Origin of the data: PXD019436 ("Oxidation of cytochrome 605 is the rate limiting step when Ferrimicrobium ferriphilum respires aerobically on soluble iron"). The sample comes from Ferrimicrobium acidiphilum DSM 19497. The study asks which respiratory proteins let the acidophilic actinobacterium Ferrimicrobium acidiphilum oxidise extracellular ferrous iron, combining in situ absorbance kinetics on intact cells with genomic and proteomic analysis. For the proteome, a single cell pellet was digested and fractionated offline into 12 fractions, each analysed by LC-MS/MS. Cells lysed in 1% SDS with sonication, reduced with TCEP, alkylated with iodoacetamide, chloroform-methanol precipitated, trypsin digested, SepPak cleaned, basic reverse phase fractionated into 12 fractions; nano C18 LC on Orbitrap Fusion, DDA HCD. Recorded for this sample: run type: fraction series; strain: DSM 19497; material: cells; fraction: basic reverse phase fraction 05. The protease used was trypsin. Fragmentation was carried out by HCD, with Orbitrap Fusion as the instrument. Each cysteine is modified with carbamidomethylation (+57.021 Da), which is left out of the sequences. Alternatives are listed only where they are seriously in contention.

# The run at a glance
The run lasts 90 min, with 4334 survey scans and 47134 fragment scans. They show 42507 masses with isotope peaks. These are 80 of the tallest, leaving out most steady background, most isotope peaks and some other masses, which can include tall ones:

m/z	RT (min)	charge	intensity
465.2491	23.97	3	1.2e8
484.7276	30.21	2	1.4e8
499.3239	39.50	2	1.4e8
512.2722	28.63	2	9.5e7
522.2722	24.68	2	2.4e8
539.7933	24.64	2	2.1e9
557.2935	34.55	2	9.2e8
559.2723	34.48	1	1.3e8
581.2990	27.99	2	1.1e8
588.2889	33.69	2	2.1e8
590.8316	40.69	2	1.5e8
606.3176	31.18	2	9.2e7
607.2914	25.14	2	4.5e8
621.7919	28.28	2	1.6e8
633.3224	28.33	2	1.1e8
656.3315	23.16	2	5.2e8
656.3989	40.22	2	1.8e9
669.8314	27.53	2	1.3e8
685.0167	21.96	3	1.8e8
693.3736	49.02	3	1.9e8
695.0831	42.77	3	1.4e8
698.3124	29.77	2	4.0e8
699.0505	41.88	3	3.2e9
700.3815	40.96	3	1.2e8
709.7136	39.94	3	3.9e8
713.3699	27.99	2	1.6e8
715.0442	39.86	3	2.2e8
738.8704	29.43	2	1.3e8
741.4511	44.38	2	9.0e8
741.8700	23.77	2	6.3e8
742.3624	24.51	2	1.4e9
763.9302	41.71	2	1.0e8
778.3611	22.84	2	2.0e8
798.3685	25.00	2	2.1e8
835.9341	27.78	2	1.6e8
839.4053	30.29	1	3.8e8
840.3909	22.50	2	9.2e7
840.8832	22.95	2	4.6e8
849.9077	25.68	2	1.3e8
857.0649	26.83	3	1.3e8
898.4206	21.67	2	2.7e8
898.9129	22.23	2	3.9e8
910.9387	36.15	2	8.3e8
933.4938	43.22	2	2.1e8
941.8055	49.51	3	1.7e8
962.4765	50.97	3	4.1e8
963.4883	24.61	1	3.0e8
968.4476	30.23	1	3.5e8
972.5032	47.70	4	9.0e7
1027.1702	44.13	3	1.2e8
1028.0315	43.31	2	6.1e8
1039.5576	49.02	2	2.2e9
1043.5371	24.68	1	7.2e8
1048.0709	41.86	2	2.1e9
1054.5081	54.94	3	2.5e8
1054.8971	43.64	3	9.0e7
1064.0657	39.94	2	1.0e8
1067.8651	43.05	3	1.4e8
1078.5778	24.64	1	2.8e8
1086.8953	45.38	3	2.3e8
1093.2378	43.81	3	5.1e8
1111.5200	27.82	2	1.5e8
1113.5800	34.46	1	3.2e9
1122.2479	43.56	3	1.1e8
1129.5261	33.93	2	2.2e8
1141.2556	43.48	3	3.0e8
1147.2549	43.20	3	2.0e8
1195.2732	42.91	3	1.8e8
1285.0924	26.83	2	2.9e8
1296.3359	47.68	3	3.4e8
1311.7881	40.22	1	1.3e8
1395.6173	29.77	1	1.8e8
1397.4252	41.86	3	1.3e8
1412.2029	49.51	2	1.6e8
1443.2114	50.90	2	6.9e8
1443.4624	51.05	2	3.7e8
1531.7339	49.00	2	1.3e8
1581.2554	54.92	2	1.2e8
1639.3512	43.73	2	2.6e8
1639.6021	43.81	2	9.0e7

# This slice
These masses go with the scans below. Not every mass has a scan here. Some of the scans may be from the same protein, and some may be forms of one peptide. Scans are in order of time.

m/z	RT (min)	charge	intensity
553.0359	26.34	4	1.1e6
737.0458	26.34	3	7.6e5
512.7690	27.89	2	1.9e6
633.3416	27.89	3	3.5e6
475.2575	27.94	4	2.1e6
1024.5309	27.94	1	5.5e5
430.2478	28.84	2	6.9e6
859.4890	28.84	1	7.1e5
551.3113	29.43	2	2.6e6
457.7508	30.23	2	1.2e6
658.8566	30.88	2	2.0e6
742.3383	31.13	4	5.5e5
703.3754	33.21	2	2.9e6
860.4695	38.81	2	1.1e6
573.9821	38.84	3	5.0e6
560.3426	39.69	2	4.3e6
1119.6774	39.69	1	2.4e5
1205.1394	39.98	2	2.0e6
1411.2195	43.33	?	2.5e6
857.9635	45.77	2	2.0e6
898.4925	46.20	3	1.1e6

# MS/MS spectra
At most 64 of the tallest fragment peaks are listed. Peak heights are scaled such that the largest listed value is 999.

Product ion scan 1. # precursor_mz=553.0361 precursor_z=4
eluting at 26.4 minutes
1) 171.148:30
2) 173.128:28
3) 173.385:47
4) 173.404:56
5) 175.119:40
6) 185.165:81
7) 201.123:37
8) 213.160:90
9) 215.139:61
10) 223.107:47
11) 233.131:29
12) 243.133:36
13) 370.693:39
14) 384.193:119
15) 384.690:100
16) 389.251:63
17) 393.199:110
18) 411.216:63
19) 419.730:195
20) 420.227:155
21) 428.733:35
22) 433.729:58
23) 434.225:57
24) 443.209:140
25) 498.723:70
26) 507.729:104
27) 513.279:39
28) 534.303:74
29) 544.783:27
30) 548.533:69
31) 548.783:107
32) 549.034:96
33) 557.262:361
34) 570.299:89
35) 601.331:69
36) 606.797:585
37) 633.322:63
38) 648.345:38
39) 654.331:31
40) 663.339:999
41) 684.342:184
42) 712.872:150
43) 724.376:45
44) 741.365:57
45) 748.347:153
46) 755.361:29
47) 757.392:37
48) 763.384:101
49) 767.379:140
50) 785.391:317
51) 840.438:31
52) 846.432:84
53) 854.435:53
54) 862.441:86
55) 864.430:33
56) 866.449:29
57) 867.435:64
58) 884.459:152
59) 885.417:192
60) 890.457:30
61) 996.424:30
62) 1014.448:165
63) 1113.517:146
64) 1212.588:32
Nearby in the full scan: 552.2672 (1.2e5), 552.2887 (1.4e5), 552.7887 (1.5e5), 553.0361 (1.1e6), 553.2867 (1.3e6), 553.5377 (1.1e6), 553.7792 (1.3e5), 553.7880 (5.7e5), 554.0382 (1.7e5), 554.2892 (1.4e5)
Fragment annotation: 175.119 -> y1, 389.251 -> y3, 633.322 -> y5, 748.347 -> y6, 443.209 -> y7^2, 1014.448 -> y8, 507.729 -> y8^2, 1113.517 -> y9, 557.262 -> y9^2, 1212.588 -> y10, 606.797 -> y10^2, 663.339 -> y11^2, 712.872 -> y12^2, 513.279 -> b4, 570.299 -> b5, 684.342 -> b6, 785.391 -> b7, 393.199 -> b7^2, 884.459 -> b8, 498.723 -> y8-18^2, 654.331 -> y11-18^2, 767.379 -> b7-18, 384.193 -> b7-18^2, 384.690 -> b7-17^2, 866.449 -> b8-18, 867.435 -> b8-17, 433.729 -> b8-18^2, 757.392 -> a7, 548.533 -> prec-18^4, 548.783 -> prec-17^4, 173.128 -> internal TV-28, 185.165 -> internal VI-28, 201.123 -> internal TV, 213.160 -> internal VI, 215.139 -> internal TI, 549.034 -> prec-17^4 13C
Match: LRDQGNTVIVVEHDEDTIR
Chance of being right: 0.99
Other contenders: nothing close
Source protein: UvrABC system protein A (uvrA, A0A0D8FX64)

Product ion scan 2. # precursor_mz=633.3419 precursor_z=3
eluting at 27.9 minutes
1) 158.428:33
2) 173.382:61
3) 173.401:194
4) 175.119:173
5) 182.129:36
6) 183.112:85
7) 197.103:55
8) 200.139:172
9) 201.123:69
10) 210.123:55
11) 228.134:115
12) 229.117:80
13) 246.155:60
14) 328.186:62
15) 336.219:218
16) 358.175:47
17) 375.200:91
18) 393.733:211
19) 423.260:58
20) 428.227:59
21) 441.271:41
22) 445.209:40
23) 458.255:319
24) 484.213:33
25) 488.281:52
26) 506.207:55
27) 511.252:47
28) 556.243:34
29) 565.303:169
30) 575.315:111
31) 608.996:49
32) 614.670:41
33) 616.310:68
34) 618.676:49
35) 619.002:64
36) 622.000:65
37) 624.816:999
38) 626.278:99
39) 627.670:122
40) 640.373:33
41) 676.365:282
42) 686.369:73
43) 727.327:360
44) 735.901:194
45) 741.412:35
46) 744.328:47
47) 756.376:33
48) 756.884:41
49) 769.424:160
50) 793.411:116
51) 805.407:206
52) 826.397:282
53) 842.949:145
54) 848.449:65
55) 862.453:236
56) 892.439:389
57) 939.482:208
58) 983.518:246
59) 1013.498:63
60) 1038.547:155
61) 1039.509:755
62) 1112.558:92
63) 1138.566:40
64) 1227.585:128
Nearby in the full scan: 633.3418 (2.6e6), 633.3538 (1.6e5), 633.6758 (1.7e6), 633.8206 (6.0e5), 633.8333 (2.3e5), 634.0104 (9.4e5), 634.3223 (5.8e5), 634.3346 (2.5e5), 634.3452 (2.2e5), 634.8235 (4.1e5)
Fragment annotation: 175.119 -> y1, 336.219 -> y5^2, 393.733 -> y6^2, 458.255 -> y7^2, 565.303 -> y9^2, 686.369 -> y11^2, 735.901 -> y12^2, 793.411 -> y13^2, 842.949 -> y14^2, 428.227 -> b4, 640.373 -> b6, 769.424 -> b7, 983.518 -> b9, 1112.558 -> b10, 1227.585 -> b11, 756.376 -> b13^2, 862.453 -> b15^2, 1013.498 -> y8-17, 197.103 -> b2-17, 627.670 -> prec-17^3, 328.186 -> internal DVL, 441.271 -> internal VLEV, 756.884 -> b13^2 13C
Match: GRVDVLEVDEDRQVIR
Chance of being right: 0.99
Other contenders: nothing close
Source protein: UvrABC system protein A (uvrA, A0A0D8FX64)

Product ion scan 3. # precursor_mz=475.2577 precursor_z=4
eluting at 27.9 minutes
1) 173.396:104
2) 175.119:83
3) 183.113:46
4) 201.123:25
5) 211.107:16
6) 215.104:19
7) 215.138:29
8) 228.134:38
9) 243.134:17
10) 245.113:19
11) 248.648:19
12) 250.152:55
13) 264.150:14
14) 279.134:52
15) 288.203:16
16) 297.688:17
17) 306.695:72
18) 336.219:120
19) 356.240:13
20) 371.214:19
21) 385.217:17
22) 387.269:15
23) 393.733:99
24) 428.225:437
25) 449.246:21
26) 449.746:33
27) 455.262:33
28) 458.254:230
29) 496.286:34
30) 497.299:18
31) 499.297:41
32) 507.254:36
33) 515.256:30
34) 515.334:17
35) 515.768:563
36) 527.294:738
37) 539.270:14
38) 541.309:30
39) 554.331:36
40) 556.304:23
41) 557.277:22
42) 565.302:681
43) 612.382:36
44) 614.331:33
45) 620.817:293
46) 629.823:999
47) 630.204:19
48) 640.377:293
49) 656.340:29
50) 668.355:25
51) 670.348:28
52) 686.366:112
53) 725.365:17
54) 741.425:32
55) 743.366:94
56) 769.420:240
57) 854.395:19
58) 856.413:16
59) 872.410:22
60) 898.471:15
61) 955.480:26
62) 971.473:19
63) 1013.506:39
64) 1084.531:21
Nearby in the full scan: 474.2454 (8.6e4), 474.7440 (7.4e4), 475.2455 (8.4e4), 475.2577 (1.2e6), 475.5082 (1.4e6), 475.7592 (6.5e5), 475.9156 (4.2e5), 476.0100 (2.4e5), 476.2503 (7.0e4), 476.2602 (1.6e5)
The same neutral mass as scan 2, at another charge and at about the same time. Shared peaks include that scan's b6, b7, y1, y5^2, y6^2, y7^2, y9^2 and y11^2.
Fragment annotation: 175.119 -> y1, 288.203 -> y2, 387.269 -> y3, 515.334 -> y4, 336.219 -> y5^2, 393.733 -> y6^2, 458.254 -> y7^2, 515.768 -> y8^2, 565.302 -> y9^2, 629.823 -> y10^2, 686.366 -> y11^2, 614.331 -> y15^3, 428.225 -> b4, 527.294 -> b5, 264.150 -> b5^2, 640.377 -> b6, 769.420 -> b7, 385.217 -> b7^2, 898.471 -> y7-17, 449.246 -> y7-18^2, 1013.506 -> y8-17, 507.254 -> y8-17^2, 620.817 -> y10-18^2, 499.297 -> a5, 612.382 -> a6, 741.425 -> a7, 215.104 -> internal VD, 215.138 -> internal LE-28, 228.134 -> internal QV, 243.134 -> internal LE
Match: GRVDVLEVDEDRQVIR
Chance of being right: 0.99
Other contenders: nothing close
Source protein: UvrABC system protein A (uvrA, A0A0D8FX64)

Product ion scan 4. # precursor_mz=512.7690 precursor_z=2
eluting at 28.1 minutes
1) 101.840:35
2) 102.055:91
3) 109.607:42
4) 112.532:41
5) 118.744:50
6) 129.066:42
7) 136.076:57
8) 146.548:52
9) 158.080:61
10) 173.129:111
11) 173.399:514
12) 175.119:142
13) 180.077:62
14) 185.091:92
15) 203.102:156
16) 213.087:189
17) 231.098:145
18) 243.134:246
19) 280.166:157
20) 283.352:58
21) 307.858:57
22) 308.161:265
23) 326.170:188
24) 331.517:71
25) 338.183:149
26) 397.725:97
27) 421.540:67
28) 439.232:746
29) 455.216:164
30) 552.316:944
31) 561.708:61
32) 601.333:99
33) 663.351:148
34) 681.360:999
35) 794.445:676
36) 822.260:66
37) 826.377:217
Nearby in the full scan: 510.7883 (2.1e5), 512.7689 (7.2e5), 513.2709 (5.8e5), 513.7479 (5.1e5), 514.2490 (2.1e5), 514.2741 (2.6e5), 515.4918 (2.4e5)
Fragment annotation: 175.119 -> y1, 338.183 -> y2, 439.232 -> y3, 552.316 -> y4, 681.360 -> y5, 794.445 -> y6, 397.725 -> y6^2, 231.098 -> b2, 663.351 -> y5-18, 213.087 -> b2-18, 326.170 -> b3-18, 455.216 -> b4-18, 102.055 -> a1, 203.102 -> a2, 243.134 -> internal LE, 136.076 -> Imm-Y
Match: ETLEITYR
Chance of being right: 0.99
Other contenders: nothing close
Source protein: UvrABC system protein A (uvrA, A0A0D8FX64)

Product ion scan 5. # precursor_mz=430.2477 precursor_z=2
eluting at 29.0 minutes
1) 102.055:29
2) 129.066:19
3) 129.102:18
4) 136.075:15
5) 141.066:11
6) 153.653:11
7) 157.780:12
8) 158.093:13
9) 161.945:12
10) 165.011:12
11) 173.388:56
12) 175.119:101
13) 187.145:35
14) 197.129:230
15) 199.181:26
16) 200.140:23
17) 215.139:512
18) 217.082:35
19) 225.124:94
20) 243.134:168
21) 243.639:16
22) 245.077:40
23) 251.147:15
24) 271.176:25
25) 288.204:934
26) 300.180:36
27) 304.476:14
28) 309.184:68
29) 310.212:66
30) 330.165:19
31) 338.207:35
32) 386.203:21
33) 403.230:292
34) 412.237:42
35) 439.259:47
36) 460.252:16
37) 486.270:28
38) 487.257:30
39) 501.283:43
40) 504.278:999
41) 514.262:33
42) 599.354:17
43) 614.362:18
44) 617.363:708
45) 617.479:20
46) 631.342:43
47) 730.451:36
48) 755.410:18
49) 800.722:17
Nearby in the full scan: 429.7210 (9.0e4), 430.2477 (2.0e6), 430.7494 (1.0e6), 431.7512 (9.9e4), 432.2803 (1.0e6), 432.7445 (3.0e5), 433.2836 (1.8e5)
Fragment annotation: 175.119 -> y1, 288.204 -> y2, 403.230 -> y3, 504.278 -> y4, 617.363 -> y5, 309.184 -> y5^2, 730.451 -> y6, 243.134 -> b2, 158.093 -> y1-17, 271.176 -> y2-17, 386.203 -> y3-17, 486.270 -> y4-18, 243.639 -> y4-18^2, 599.354 -> y5-18, 300.180 -> y5-18^2, 225.124 -> b2-18, 338.207 -> b3-18, 439.259 -> b4-18, 102.055 -> a1, 215.139 -> a2, 217.082 -> internal TD, 330.165 -> internal ITD
Match: ELITDLR
Chance of being right: 0.99
Other contenders: nothing close
Source protein: Putative ABC transporter ATP-binding protein YbhF (ybhF1, A0A0D8FQQ9)

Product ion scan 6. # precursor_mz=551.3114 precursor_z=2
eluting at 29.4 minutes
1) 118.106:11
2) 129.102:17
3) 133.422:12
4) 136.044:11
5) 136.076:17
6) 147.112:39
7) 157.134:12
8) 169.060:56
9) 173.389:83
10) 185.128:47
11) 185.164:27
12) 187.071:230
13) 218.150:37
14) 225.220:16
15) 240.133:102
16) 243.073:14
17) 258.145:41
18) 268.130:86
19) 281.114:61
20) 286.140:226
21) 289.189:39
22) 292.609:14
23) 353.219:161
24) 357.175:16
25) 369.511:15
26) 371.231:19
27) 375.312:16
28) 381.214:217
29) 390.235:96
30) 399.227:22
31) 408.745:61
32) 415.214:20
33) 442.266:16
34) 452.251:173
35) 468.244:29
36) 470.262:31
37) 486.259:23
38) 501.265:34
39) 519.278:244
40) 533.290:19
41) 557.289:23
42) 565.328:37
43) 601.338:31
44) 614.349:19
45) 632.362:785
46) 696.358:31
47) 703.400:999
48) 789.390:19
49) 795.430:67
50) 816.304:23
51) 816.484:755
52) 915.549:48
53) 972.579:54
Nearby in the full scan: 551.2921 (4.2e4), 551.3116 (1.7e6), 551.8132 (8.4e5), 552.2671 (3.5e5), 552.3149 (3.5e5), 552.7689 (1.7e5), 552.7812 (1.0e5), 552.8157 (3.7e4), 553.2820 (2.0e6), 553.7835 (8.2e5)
Fragment annotation: 147.112 -> y1, 218.150 -> y2, 289.189 -> y3, 390.235 -> y4, 519.278 -> y5, 632.362 -> y6, 703.400 -> y7, 816.484 -> y8, 408.745 -> y8^2, 915.549 -> y9, 972.579 -> y10, 187.071 -> b2, 286.140 -> b3, 399.227 -> b4, 470.262 -> b5, 129.102 -> y1-18, 501.265 -> y5-18, 614.349 -> y6-18, 169.060 -> b2-18, 268.130 -> b3-18, 381.214 -> b4-18, 452.251 -> b5-18, 565.328 -> b6-18, 795.430 -> b8-18, 258.145 -> a3, 371.231 -> a4, 442.266 -> a5, 157.134 -> internal LA-28, 185.128 -> internal LA
Match: EGVLALETAAK
Chance of being right: 0.99
Other contenders: nothing close
Source protein: Chemotaxis protein PomA (pomA, A0A0D8FWF5)

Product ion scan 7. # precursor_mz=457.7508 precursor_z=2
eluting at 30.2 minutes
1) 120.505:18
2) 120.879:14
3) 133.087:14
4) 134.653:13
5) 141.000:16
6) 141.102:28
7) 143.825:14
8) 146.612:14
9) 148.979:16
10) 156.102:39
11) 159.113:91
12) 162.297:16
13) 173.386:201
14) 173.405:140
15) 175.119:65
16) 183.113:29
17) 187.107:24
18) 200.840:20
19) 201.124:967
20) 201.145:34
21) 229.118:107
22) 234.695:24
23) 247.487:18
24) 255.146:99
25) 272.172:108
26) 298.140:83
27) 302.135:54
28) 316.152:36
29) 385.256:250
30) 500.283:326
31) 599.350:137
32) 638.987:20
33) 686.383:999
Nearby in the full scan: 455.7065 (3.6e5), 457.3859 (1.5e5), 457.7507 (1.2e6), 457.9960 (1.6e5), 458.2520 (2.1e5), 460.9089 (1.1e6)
Fragment annotation: 175.119 -> y1, 272.172 -> y2, 385.256 -> y3, 500.283 -> y4, 599.350 -> y5, 686.383 -> y6, 229.118 -> b2, 316.152 -> b3, 255.146 -> y2-17, 298.140 -> b3-18, 201.124 -> a2, 159.113 -> internal SV-28, 187.107 -> internal SV, 302.135 -> internal SVD
Match: DISVDIPR
Chance of being right: 0.99
Other contenders: nothing close
Source protein: UvrABC system protein A (uvrA, A0A0D8FX64)

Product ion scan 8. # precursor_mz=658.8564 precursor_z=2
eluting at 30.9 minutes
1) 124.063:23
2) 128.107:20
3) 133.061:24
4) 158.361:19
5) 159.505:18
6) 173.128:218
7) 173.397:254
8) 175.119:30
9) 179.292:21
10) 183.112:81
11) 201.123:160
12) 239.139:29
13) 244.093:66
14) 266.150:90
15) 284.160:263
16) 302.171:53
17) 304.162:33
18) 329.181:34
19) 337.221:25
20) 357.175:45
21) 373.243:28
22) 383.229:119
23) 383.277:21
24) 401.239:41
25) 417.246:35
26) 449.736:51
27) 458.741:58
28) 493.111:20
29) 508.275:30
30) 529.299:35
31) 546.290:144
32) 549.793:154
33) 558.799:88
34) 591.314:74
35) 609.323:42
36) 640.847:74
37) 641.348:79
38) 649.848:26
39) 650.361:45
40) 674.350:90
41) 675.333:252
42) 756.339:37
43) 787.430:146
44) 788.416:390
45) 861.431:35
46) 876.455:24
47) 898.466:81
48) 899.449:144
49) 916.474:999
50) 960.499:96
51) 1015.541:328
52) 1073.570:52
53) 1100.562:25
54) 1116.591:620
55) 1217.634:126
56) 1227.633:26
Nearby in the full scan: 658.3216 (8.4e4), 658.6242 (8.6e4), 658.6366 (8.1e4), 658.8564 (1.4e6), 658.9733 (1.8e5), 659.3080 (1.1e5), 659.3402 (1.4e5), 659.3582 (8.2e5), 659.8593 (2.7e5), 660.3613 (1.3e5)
Fragment annotation: 175.119 -> y1, 304.162 -> y2, 417.246 -> y3, 546.290 -> y4, 675.333 -> y5, 788.416 -> y6, 916.474 -> y7, 458.741 -> y7^2, 1015.541 -> y8, 508.275 -> y8^2, 1116.591 -> y9, 558.799 -> y9^2, 1217.634 -> y10, 609.323 -> y10^2, 201.123 -> b2, 302.171 -> b3, 401.239 -> b4, 529.299 -> b5, 898.466 -> y7-18, 899.449 -> y7-17, 449.736 -> y7-18^2, 549.793 -> y9-18^2, 183.112 -> b2-18, 284.160 -> b3-18, 383.229 -> b4-18, 173.128 -> a2, 373.243 -> a4, 649.848 -> prec-18^2, 329.181 -> internal TVQ
Match: VTTVQLQ[+0.9840]ELQ[+0.9840]R
Chance of being right: 0.98
Other contenders: nothing close
Source protein: 50S ribosomal protein L25 (rplY, A0A0D8FUX0)

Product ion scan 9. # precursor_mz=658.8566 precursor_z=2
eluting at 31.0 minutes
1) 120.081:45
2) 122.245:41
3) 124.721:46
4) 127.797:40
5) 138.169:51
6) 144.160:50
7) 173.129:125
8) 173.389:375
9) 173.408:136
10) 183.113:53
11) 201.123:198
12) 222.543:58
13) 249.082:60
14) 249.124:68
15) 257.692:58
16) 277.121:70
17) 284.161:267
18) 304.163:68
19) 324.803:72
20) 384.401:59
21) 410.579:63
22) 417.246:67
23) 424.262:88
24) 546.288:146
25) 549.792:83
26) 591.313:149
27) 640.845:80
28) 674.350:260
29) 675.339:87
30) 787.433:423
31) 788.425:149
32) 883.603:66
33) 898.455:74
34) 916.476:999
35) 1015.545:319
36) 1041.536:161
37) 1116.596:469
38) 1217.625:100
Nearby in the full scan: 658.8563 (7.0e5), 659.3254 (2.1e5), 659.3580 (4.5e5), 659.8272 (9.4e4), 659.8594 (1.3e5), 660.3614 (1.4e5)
The same precursor as scan 8 and at about the same time. A modification may sit on another residue here, which would move the fragments between the two sites. Shared peaks include that scan's b2, y2, y3, y4, y7, y8, y9 and y10.
Fragment annotation: 304.163 -> y2, 417.246 -> y3, 546.288 -> y4, 674.350 -> y5, 787.433 -> y6, 916.476 -> y7, 1015.545 -> y8, 1116.596 -> y9, 1217.625 -> y10, 201.123 -> b2, 898.455 -> y7-18, 549.792 -> y9-18^2, 183.113 -> b2-18, 284.161 -> b3-18, 173.129 -> a2
Match: VTTVQ[+0.9840]LQELQ[+0.9840]R
Chance of being right: 0.95
Other contenders: nothing close
Source protein: 50S ribosomal protein L25 (rplY, A0A0D8FUX0)

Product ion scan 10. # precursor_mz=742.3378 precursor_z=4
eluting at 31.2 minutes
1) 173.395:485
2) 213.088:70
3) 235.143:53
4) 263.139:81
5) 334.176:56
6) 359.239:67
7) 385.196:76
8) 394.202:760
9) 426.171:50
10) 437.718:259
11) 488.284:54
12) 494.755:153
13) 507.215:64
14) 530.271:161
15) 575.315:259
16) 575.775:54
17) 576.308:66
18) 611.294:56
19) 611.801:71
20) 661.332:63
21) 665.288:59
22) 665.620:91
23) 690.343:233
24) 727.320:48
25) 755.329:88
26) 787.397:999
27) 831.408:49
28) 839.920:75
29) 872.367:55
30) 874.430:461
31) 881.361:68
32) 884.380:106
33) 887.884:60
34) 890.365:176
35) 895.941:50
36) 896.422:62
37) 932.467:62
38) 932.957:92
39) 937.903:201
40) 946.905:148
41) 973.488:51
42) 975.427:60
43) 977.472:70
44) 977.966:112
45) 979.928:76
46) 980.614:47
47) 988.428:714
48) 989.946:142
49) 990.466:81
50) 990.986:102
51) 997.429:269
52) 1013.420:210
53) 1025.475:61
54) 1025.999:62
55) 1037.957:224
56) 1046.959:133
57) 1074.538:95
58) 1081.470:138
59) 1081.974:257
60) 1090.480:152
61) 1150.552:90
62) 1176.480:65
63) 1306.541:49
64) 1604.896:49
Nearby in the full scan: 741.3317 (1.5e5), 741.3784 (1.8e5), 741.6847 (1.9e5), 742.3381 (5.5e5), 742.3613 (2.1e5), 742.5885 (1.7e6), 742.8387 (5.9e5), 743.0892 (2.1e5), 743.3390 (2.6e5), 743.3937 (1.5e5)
Fragment annotation: 359.239 -> y3, 488.284 -> y4, 575.315 -> y5, 690.343 -> y6, 787.397 -> y7, 394.202 -> y7^2, 874.430 -> y8, 437.718 -> y8^2, 973.488 -> y9, 1074.538 -> y10, 831.408 -> y15^2, 895.941 -> y16^2, 977.472 -> y17^2, 426.171 -> b4, 755.329 -> b7, 884.380 -> b8, 1013.420 -> b9, 507.215 -> b9^2, 1176.480 -> b10, 890.365 -> b15^2, 946.905 -> b16^2, 997.429 -> b17^2, 665.288 -> b17^3, 1046.959 -> b18^2, 1090.480 -> b19^2, 727.320 -> b19^3, 385.196 -> y7-18^2, 881.361 -> b15-18^2, 937.903 -> b16-18^2, 988.428 -> b17-18^2, 1037.957 -> b18-18^2, 1081.470 -> b19-18^2, 1081.974 -> b19-17^2, 213.088 -> internal PD, 665.620 -> b17^3 13C, 977.966 -> y17^2 13C
Match: SNHSLTDQ[+0.9840]EYEYSHSITVSPDSELAR
Chance of being right: 0.95
Other contenders: nothing close
Source protein: Putative glutamine amidotransferasec (FEAC_25160, A0A0D8FS27)

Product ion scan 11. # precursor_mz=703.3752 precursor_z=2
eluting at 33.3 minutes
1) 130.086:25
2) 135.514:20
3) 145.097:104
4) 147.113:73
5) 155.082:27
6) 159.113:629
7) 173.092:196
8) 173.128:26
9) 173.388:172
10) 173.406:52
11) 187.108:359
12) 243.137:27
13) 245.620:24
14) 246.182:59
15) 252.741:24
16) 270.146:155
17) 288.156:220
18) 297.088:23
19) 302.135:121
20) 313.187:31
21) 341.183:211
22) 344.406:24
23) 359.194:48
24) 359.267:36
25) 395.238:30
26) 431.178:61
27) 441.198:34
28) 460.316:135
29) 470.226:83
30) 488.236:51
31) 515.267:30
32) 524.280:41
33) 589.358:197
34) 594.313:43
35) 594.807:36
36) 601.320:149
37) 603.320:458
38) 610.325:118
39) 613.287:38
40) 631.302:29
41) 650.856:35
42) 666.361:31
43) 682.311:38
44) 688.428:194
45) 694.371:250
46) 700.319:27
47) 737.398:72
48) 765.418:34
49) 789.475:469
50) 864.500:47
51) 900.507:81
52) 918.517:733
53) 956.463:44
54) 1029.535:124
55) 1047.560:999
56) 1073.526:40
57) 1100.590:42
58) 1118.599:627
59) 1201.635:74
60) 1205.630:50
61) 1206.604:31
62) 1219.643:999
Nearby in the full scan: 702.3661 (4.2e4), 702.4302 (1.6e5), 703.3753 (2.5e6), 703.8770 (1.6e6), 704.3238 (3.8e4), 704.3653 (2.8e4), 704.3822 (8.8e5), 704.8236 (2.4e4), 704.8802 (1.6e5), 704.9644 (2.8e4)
Fragment annotation: 147.113 -> y1, 246.182 -> y2, 359.267 -> y3, 460.316 -> y4, 589.358 -> y5, 688.428 -> y6, 789.475 -> y7, 395.238 -> y7^2, 918.517 -> y8, 1047.560 -> y9, 524.280 -> y9^2, 1118.599 -> y10, 1219.643 -> y11, 610.325 -> y11^2, 187.108 -> b2, 288.156 -> b3, 359.194 -> b4, 488.236 -> b5, 130.086 -> y1-17, 900.507 -> y8-18, 1100.590 -> y10-18, 1201.635 -> y11-18, 601.320 -> y11-18^2, 650.856 -> y12-18^2, 270.146 -> b3-18, 341.183 -> b4-18, 470.226 -> b5-18, 700.319 -> b7-18, 159.113 -> a2, 694.371 -> prec-18^2, 145.097 -> internal TA-28, 155.082 -> internal TA-18, 173.092 -> internal TA, 302.135 -> internal TAE, 431.178 -> internal TAEE
Match: SVTAEETVETLVK
Chance of being right: 0.99
Other contenders: nothing close
Source protein: Chemotaxis protein PomA (pomA, A0A0D8FWF5)

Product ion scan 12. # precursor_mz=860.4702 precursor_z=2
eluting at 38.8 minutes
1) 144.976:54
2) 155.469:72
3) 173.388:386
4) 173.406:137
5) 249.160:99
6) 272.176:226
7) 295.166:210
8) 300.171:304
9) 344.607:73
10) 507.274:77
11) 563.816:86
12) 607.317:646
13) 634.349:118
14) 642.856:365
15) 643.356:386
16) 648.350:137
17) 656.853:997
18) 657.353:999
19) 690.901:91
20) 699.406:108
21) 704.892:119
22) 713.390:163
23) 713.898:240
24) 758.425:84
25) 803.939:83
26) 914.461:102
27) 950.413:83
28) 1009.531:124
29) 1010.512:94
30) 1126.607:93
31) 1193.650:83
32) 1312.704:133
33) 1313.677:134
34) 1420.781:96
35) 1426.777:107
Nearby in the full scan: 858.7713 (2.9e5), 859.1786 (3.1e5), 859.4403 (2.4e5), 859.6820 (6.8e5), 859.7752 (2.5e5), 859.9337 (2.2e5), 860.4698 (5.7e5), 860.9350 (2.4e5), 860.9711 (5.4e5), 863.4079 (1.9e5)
Fragment annotation: 295.166 -> y2, 1009.531 -> y9, 1193.650 -> y11, 1420.781 -> y13, 300.171 -> b2, 607.317 -> b11^2, 1312.704 -> b12, 656.853 -> b12^2, 713.390 -> b13^2, 648.350 -> b12-17^2, 704.892 -> b13-17^2, 272.176 -> a2, 657.353 -> b12^2 13C, 713.898 -> b13^2 13C
Match: WLVQALHGHGNVIYL
Chance of being right: 0.90
Other contenders: nothing close
Source protein: Periplasmic binding protein domain-containing protein (FEAC_28220, A0A0D8FQN3)

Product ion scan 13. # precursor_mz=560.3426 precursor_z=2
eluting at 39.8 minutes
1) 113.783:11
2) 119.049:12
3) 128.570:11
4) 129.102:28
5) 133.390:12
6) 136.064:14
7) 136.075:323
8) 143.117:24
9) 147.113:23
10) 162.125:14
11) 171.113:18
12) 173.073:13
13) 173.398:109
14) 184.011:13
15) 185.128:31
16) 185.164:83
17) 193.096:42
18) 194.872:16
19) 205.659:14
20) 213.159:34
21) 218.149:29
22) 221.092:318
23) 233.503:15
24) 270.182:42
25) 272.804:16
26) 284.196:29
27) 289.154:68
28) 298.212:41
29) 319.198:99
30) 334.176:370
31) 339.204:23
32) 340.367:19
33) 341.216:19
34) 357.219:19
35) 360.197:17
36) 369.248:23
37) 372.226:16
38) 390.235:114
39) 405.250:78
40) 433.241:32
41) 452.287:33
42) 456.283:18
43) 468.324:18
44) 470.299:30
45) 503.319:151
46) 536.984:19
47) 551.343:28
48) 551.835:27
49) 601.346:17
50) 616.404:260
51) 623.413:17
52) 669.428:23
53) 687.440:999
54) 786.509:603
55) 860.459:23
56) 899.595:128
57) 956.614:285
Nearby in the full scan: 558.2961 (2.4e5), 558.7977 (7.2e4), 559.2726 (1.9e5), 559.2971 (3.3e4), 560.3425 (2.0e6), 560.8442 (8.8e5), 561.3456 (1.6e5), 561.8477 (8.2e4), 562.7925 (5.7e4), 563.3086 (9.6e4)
Fragment annotation: 147.113 -> y1, 218.149 -> y2, 319.198 -> y3, 390.235 -> y4, 503.319 -> y5, 616.404 -> y6, 687.440 -> y7, 786.509 -> y8, 899.595 -> y9, 956.614 -> y10, 221.092 -> b2, 334.176 -> b3, 433.241 -> b4, 129.102 -> y1-18, 372.226 -> y4-18, 669.428 -> y7-18, 470.299 -> y10-17^2, 193.096 -> a2, 405.250 -> a4, 551.835 -> prec-17^2, 143.117 -> internal GL-28, 171.113 -> internal GL, 185.128 -> internal AL, 185.164 -> internal LV-28, 213.159 -> internal LV, 270.182 -> internal GLV, 284.196 -> internal LVA, 298.212 -> internal ALL, 341.216 -> internal GLVA, 369.248 -> internal ALLA, 136.075 -> Imm-Y
Match: YGLVALLATAK
Chance of being right: 0.99
Other contenders: nothing close
Source protein: Uncharacterized protein (FEAC_26860, A0A0D8FRK7)

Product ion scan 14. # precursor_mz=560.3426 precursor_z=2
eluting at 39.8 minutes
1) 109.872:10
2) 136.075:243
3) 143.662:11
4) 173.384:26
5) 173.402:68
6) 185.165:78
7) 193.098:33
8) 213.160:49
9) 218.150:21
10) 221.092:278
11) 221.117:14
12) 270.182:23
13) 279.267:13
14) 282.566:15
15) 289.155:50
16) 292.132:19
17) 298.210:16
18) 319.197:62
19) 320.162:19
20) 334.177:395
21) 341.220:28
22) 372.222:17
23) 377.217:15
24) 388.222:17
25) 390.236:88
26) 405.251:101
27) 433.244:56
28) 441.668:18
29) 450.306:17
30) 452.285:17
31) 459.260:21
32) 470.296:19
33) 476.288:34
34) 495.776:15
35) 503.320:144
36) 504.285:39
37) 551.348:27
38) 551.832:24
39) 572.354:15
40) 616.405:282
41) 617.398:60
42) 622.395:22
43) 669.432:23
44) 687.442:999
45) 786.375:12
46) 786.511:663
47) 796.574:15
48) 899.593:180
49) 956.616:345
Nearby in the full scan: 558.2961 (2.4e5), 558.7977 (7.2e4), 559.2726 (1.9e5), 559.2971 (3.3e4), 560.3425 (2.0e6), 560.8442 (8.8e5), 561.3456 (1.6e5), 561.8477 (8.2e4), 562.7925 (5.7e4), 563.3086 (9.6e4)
Same precursor as scan 13 and at about the same time. Recurring here: scan 13's y3, y4, y5, y6, y7, y8, y9 and y10.
Fragment annotation: 218.150 -> y2, 319.197 -> y3, 390.236 -> y4, 503.320 -> y5, 616.405 -> y6, 687.442 -> y7, 786.511 -> y8, 899.593 -> y9, 450.306 -> y9^2, 956.616 -> y10, 221.092 -> b2, 334.177 -> b3, 433.244 -> b4, 504.285 -> b5, 372.222 -> y4-18, 669.432 -> y7-18, 470.296 -> y10-17^2, 193.098 -> a2, 405.251 -> a4, 476.288 -> a5, 551.832 -> prec-17^2, 185.165 -> internal LV-28, 213.160 -> internal LV, 270.182 -> internal GLV, 341.220 -> internal GLVA, 136.075 -> Imm-Y
Match: YGLVALLATAK
Chance of being right: 0.99
Other contenders: nothing close
Source protein: Uncharacterized protein (FEAC_26860, A0A0D8FRK7)

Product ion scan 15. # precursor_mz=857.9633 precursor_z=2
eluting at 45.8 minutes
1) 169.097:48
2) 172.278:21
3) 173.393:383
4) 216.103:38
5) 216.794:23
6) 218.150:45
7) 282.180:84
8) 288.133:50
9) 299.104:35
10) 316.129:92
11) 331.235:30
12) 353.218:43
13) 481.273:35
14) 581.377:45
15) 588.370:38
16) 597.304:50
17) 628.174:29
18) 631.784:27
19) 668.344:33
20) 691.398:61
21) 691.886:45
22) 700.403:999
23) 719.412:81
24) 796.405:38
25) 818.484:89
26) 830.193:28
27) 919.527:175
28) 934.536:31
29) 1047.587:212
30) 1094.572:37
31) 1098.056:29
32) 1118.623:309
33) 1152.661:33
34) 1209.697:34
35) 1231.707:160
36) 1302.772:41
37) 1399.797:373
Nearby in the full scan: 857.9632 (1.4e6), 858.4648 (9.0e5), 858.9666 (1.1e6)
Fragment annotation: 218.150 -> y2, 331.235 -> y3, 588.370 -> y6, 719.412 -> y7, 818.484 -> y8, 919.527 -> y9, 1047.587 -> y10, 1118.623 -> y11, 1231.707 -> y12, 1399.797 -> y14, 700.403 -> y14^2, 316.129 -> b2, 597.304 -> b5, 668.344 -> b6, 796.405 -> b7, 691.398 -> y14-18^2, 691.886 -> y14-17^2, 288.133 -> a2, 169.097 -> internal PA, 282.180 -> internal PAL, 353.218 -> internal PALA
Match: WEPALAQTVMSGLLAK
Chance of being right: 0.99
Other contenders: nothing close
Source protein: Periplasmic binding protein domain-containing protein (FEAC_28220, A0A0D8FQN3)

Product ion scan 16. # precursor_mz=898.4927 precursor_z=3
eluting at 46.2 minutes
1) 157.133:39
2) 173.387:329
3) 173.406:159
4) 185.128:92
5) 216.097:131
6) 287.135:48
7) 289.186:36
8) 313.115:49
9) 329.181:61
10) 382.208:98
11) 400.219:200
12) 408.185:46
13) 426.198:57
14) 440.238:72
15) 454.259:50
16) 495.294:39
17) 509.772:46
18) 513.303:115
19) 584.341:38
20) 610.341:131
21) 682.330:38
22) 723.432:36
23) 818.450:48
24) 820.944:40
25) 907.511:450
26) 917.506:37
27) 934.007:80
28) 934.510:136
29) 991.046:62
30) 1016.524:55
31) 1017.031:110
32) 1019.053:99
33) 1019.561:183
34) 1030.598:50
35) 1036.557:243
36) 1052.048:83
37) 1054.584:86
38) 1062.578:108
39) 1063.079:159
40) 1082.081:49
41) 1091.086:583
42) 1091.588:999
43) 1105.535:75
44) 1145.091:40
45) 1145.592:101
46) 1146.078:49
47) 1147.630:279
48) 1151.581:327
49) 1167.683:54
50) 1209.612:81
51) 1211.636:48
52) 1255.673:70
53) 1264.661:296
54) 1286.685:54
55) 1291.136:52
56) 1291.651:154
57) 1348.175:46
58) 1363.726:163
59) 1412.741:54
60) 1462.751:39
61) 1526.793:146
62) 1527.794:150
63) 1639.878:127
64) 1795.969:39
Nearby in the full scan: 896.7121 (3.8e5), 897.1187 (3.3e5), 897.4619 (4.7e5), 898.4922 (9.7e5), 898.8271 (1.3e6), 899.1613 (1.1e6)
Fragment annotation: 440.238 -> y3, 610.341 -> y5, 723.432 -> y6, 907.511 -> y8, 454.259 -> y8^2, 1036.557 -> y9, 1151.581 -> y10, 1264.661 -> y11, 1363.726 -> y12, 1526.793 -> y13, 1639.878 -> y14, 1795.969 -> y16, 934.007 -> y17^2, 1019.053 -> y19^2, 1062.578 -> y20^2, 1091.086 -> y21^2, 1147.630 -> y22^2, 185.128 -> b2, 400.219 -> b4, 513.303 -> b5, 1054.584 -> b12, 1167.683 -> b13, 509.772 -> y9-18^2, 1082.081 -> y21-18^2, 382.208 -> b4-18, 495.294 -> b5-18, 157.133 -> a2, 216.097 -> internal SQ, 287.135 -> internal ASQ, 329.181 -> internal SQI, 934.510 -> y17^2 13C, 1019.561 -> y19^2 13C, 1063.079 -> y20^2 13C, 1091.588 -> y21^2 13C, 1527.794 -> y13 13C
Match: LASQIGSGLAGVLYVLDEPSIGLHQR
Chance of being right: 0.99
Other contenders: nothing close
Source protein: UvrABC system protein A (uvrA, A0A0D8FX64)

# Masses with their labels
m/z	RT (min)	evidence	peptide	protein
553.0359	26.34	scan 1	LRDQGNTVIVVEHDEDTIR	uvrA
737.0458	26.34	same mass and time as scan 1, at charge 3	LRDQGNTVIVVEHDEDTIR	uvrA
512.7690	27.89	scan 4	ETLEITYR	uvrA
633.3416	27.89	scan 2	GRVDVLEVDEDRQVIR	uvrA
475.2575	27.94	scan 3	GRVDVLEVDEDRQVIR	uvrA
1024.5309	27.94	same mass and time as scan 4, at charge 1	ETLEITYR	uvrA
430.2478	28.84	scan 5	ELITDLR	ybhF1
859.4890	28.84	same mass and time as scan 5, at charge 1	ELITDLR	ybhF1
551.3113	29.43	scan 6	EGVLALETAAK	pomA
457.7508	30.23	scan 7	DISVDIPR	uvrA
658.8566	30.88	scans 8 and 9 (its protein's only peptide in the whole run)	VTTVQLQ[+0.9840]ELQ[+0.9840]R	rplY (rests on one peptide)
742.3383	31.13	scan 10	SNHSLTDQ[+0.9840]EYEYSHSITVSPDSELAR	Putative glutamine amidotransferasec (A0A0D8FS27)
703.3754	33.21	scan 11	SVTAEETVETLVK	pomA
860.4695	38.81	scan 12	WLVQALHGHGNVIYL	Periplasmic binding protein domain-containing protein (A0A0D8FQN3)
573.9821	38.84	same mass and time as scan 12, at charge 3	WLVQALHGHGNVIYL	Periplasmic binding protein domain-containing protein (A0A0D8FQN3)
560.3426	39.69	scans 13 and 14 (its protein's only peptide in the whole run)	YGLVALLATAK	Uncharacterized protein (A0A0D8FRK7) (rests on one peptide)
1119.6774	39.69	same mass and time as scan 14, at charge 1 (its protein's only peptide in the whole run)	YGLVALLATAK	Uncharacterized protein (A0A0D8FRK7) (rests on one peptide)
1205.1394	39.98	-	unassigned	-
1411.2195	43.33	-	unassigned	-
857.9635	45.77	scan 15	WEPALAQTVMSGLLAK	Periplasmic binding protein domain-containing protein (A0A0D8FQN3)
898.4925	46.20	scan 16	LASQIGSGLAGVLYVLDEPSIGLHQR	uvrA

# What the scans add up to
- Scans 1, 2, 3, 4, 7 and 16: 5 peptides of UvrABC system protein A (uvrA, A0A0D8FX64). These scans cover residues 17-24, 233-248, 502-527, 539-557 and 777-784 of its 946 residues.
- Scans 6 and 11: 2 peptides of Chemotaxis protein PomA (pomA, A0A0D8FWF5). These scans cover residues 71-83 and 91-101 of its 268 residues.
- Scans 12 and 15: 2 peptides of Periplasmic binding protein domain-containing protein (FEAC_28220, A0A0D8FQN3). These scans cover residues 189-203 and 245-260 of its 398 residues.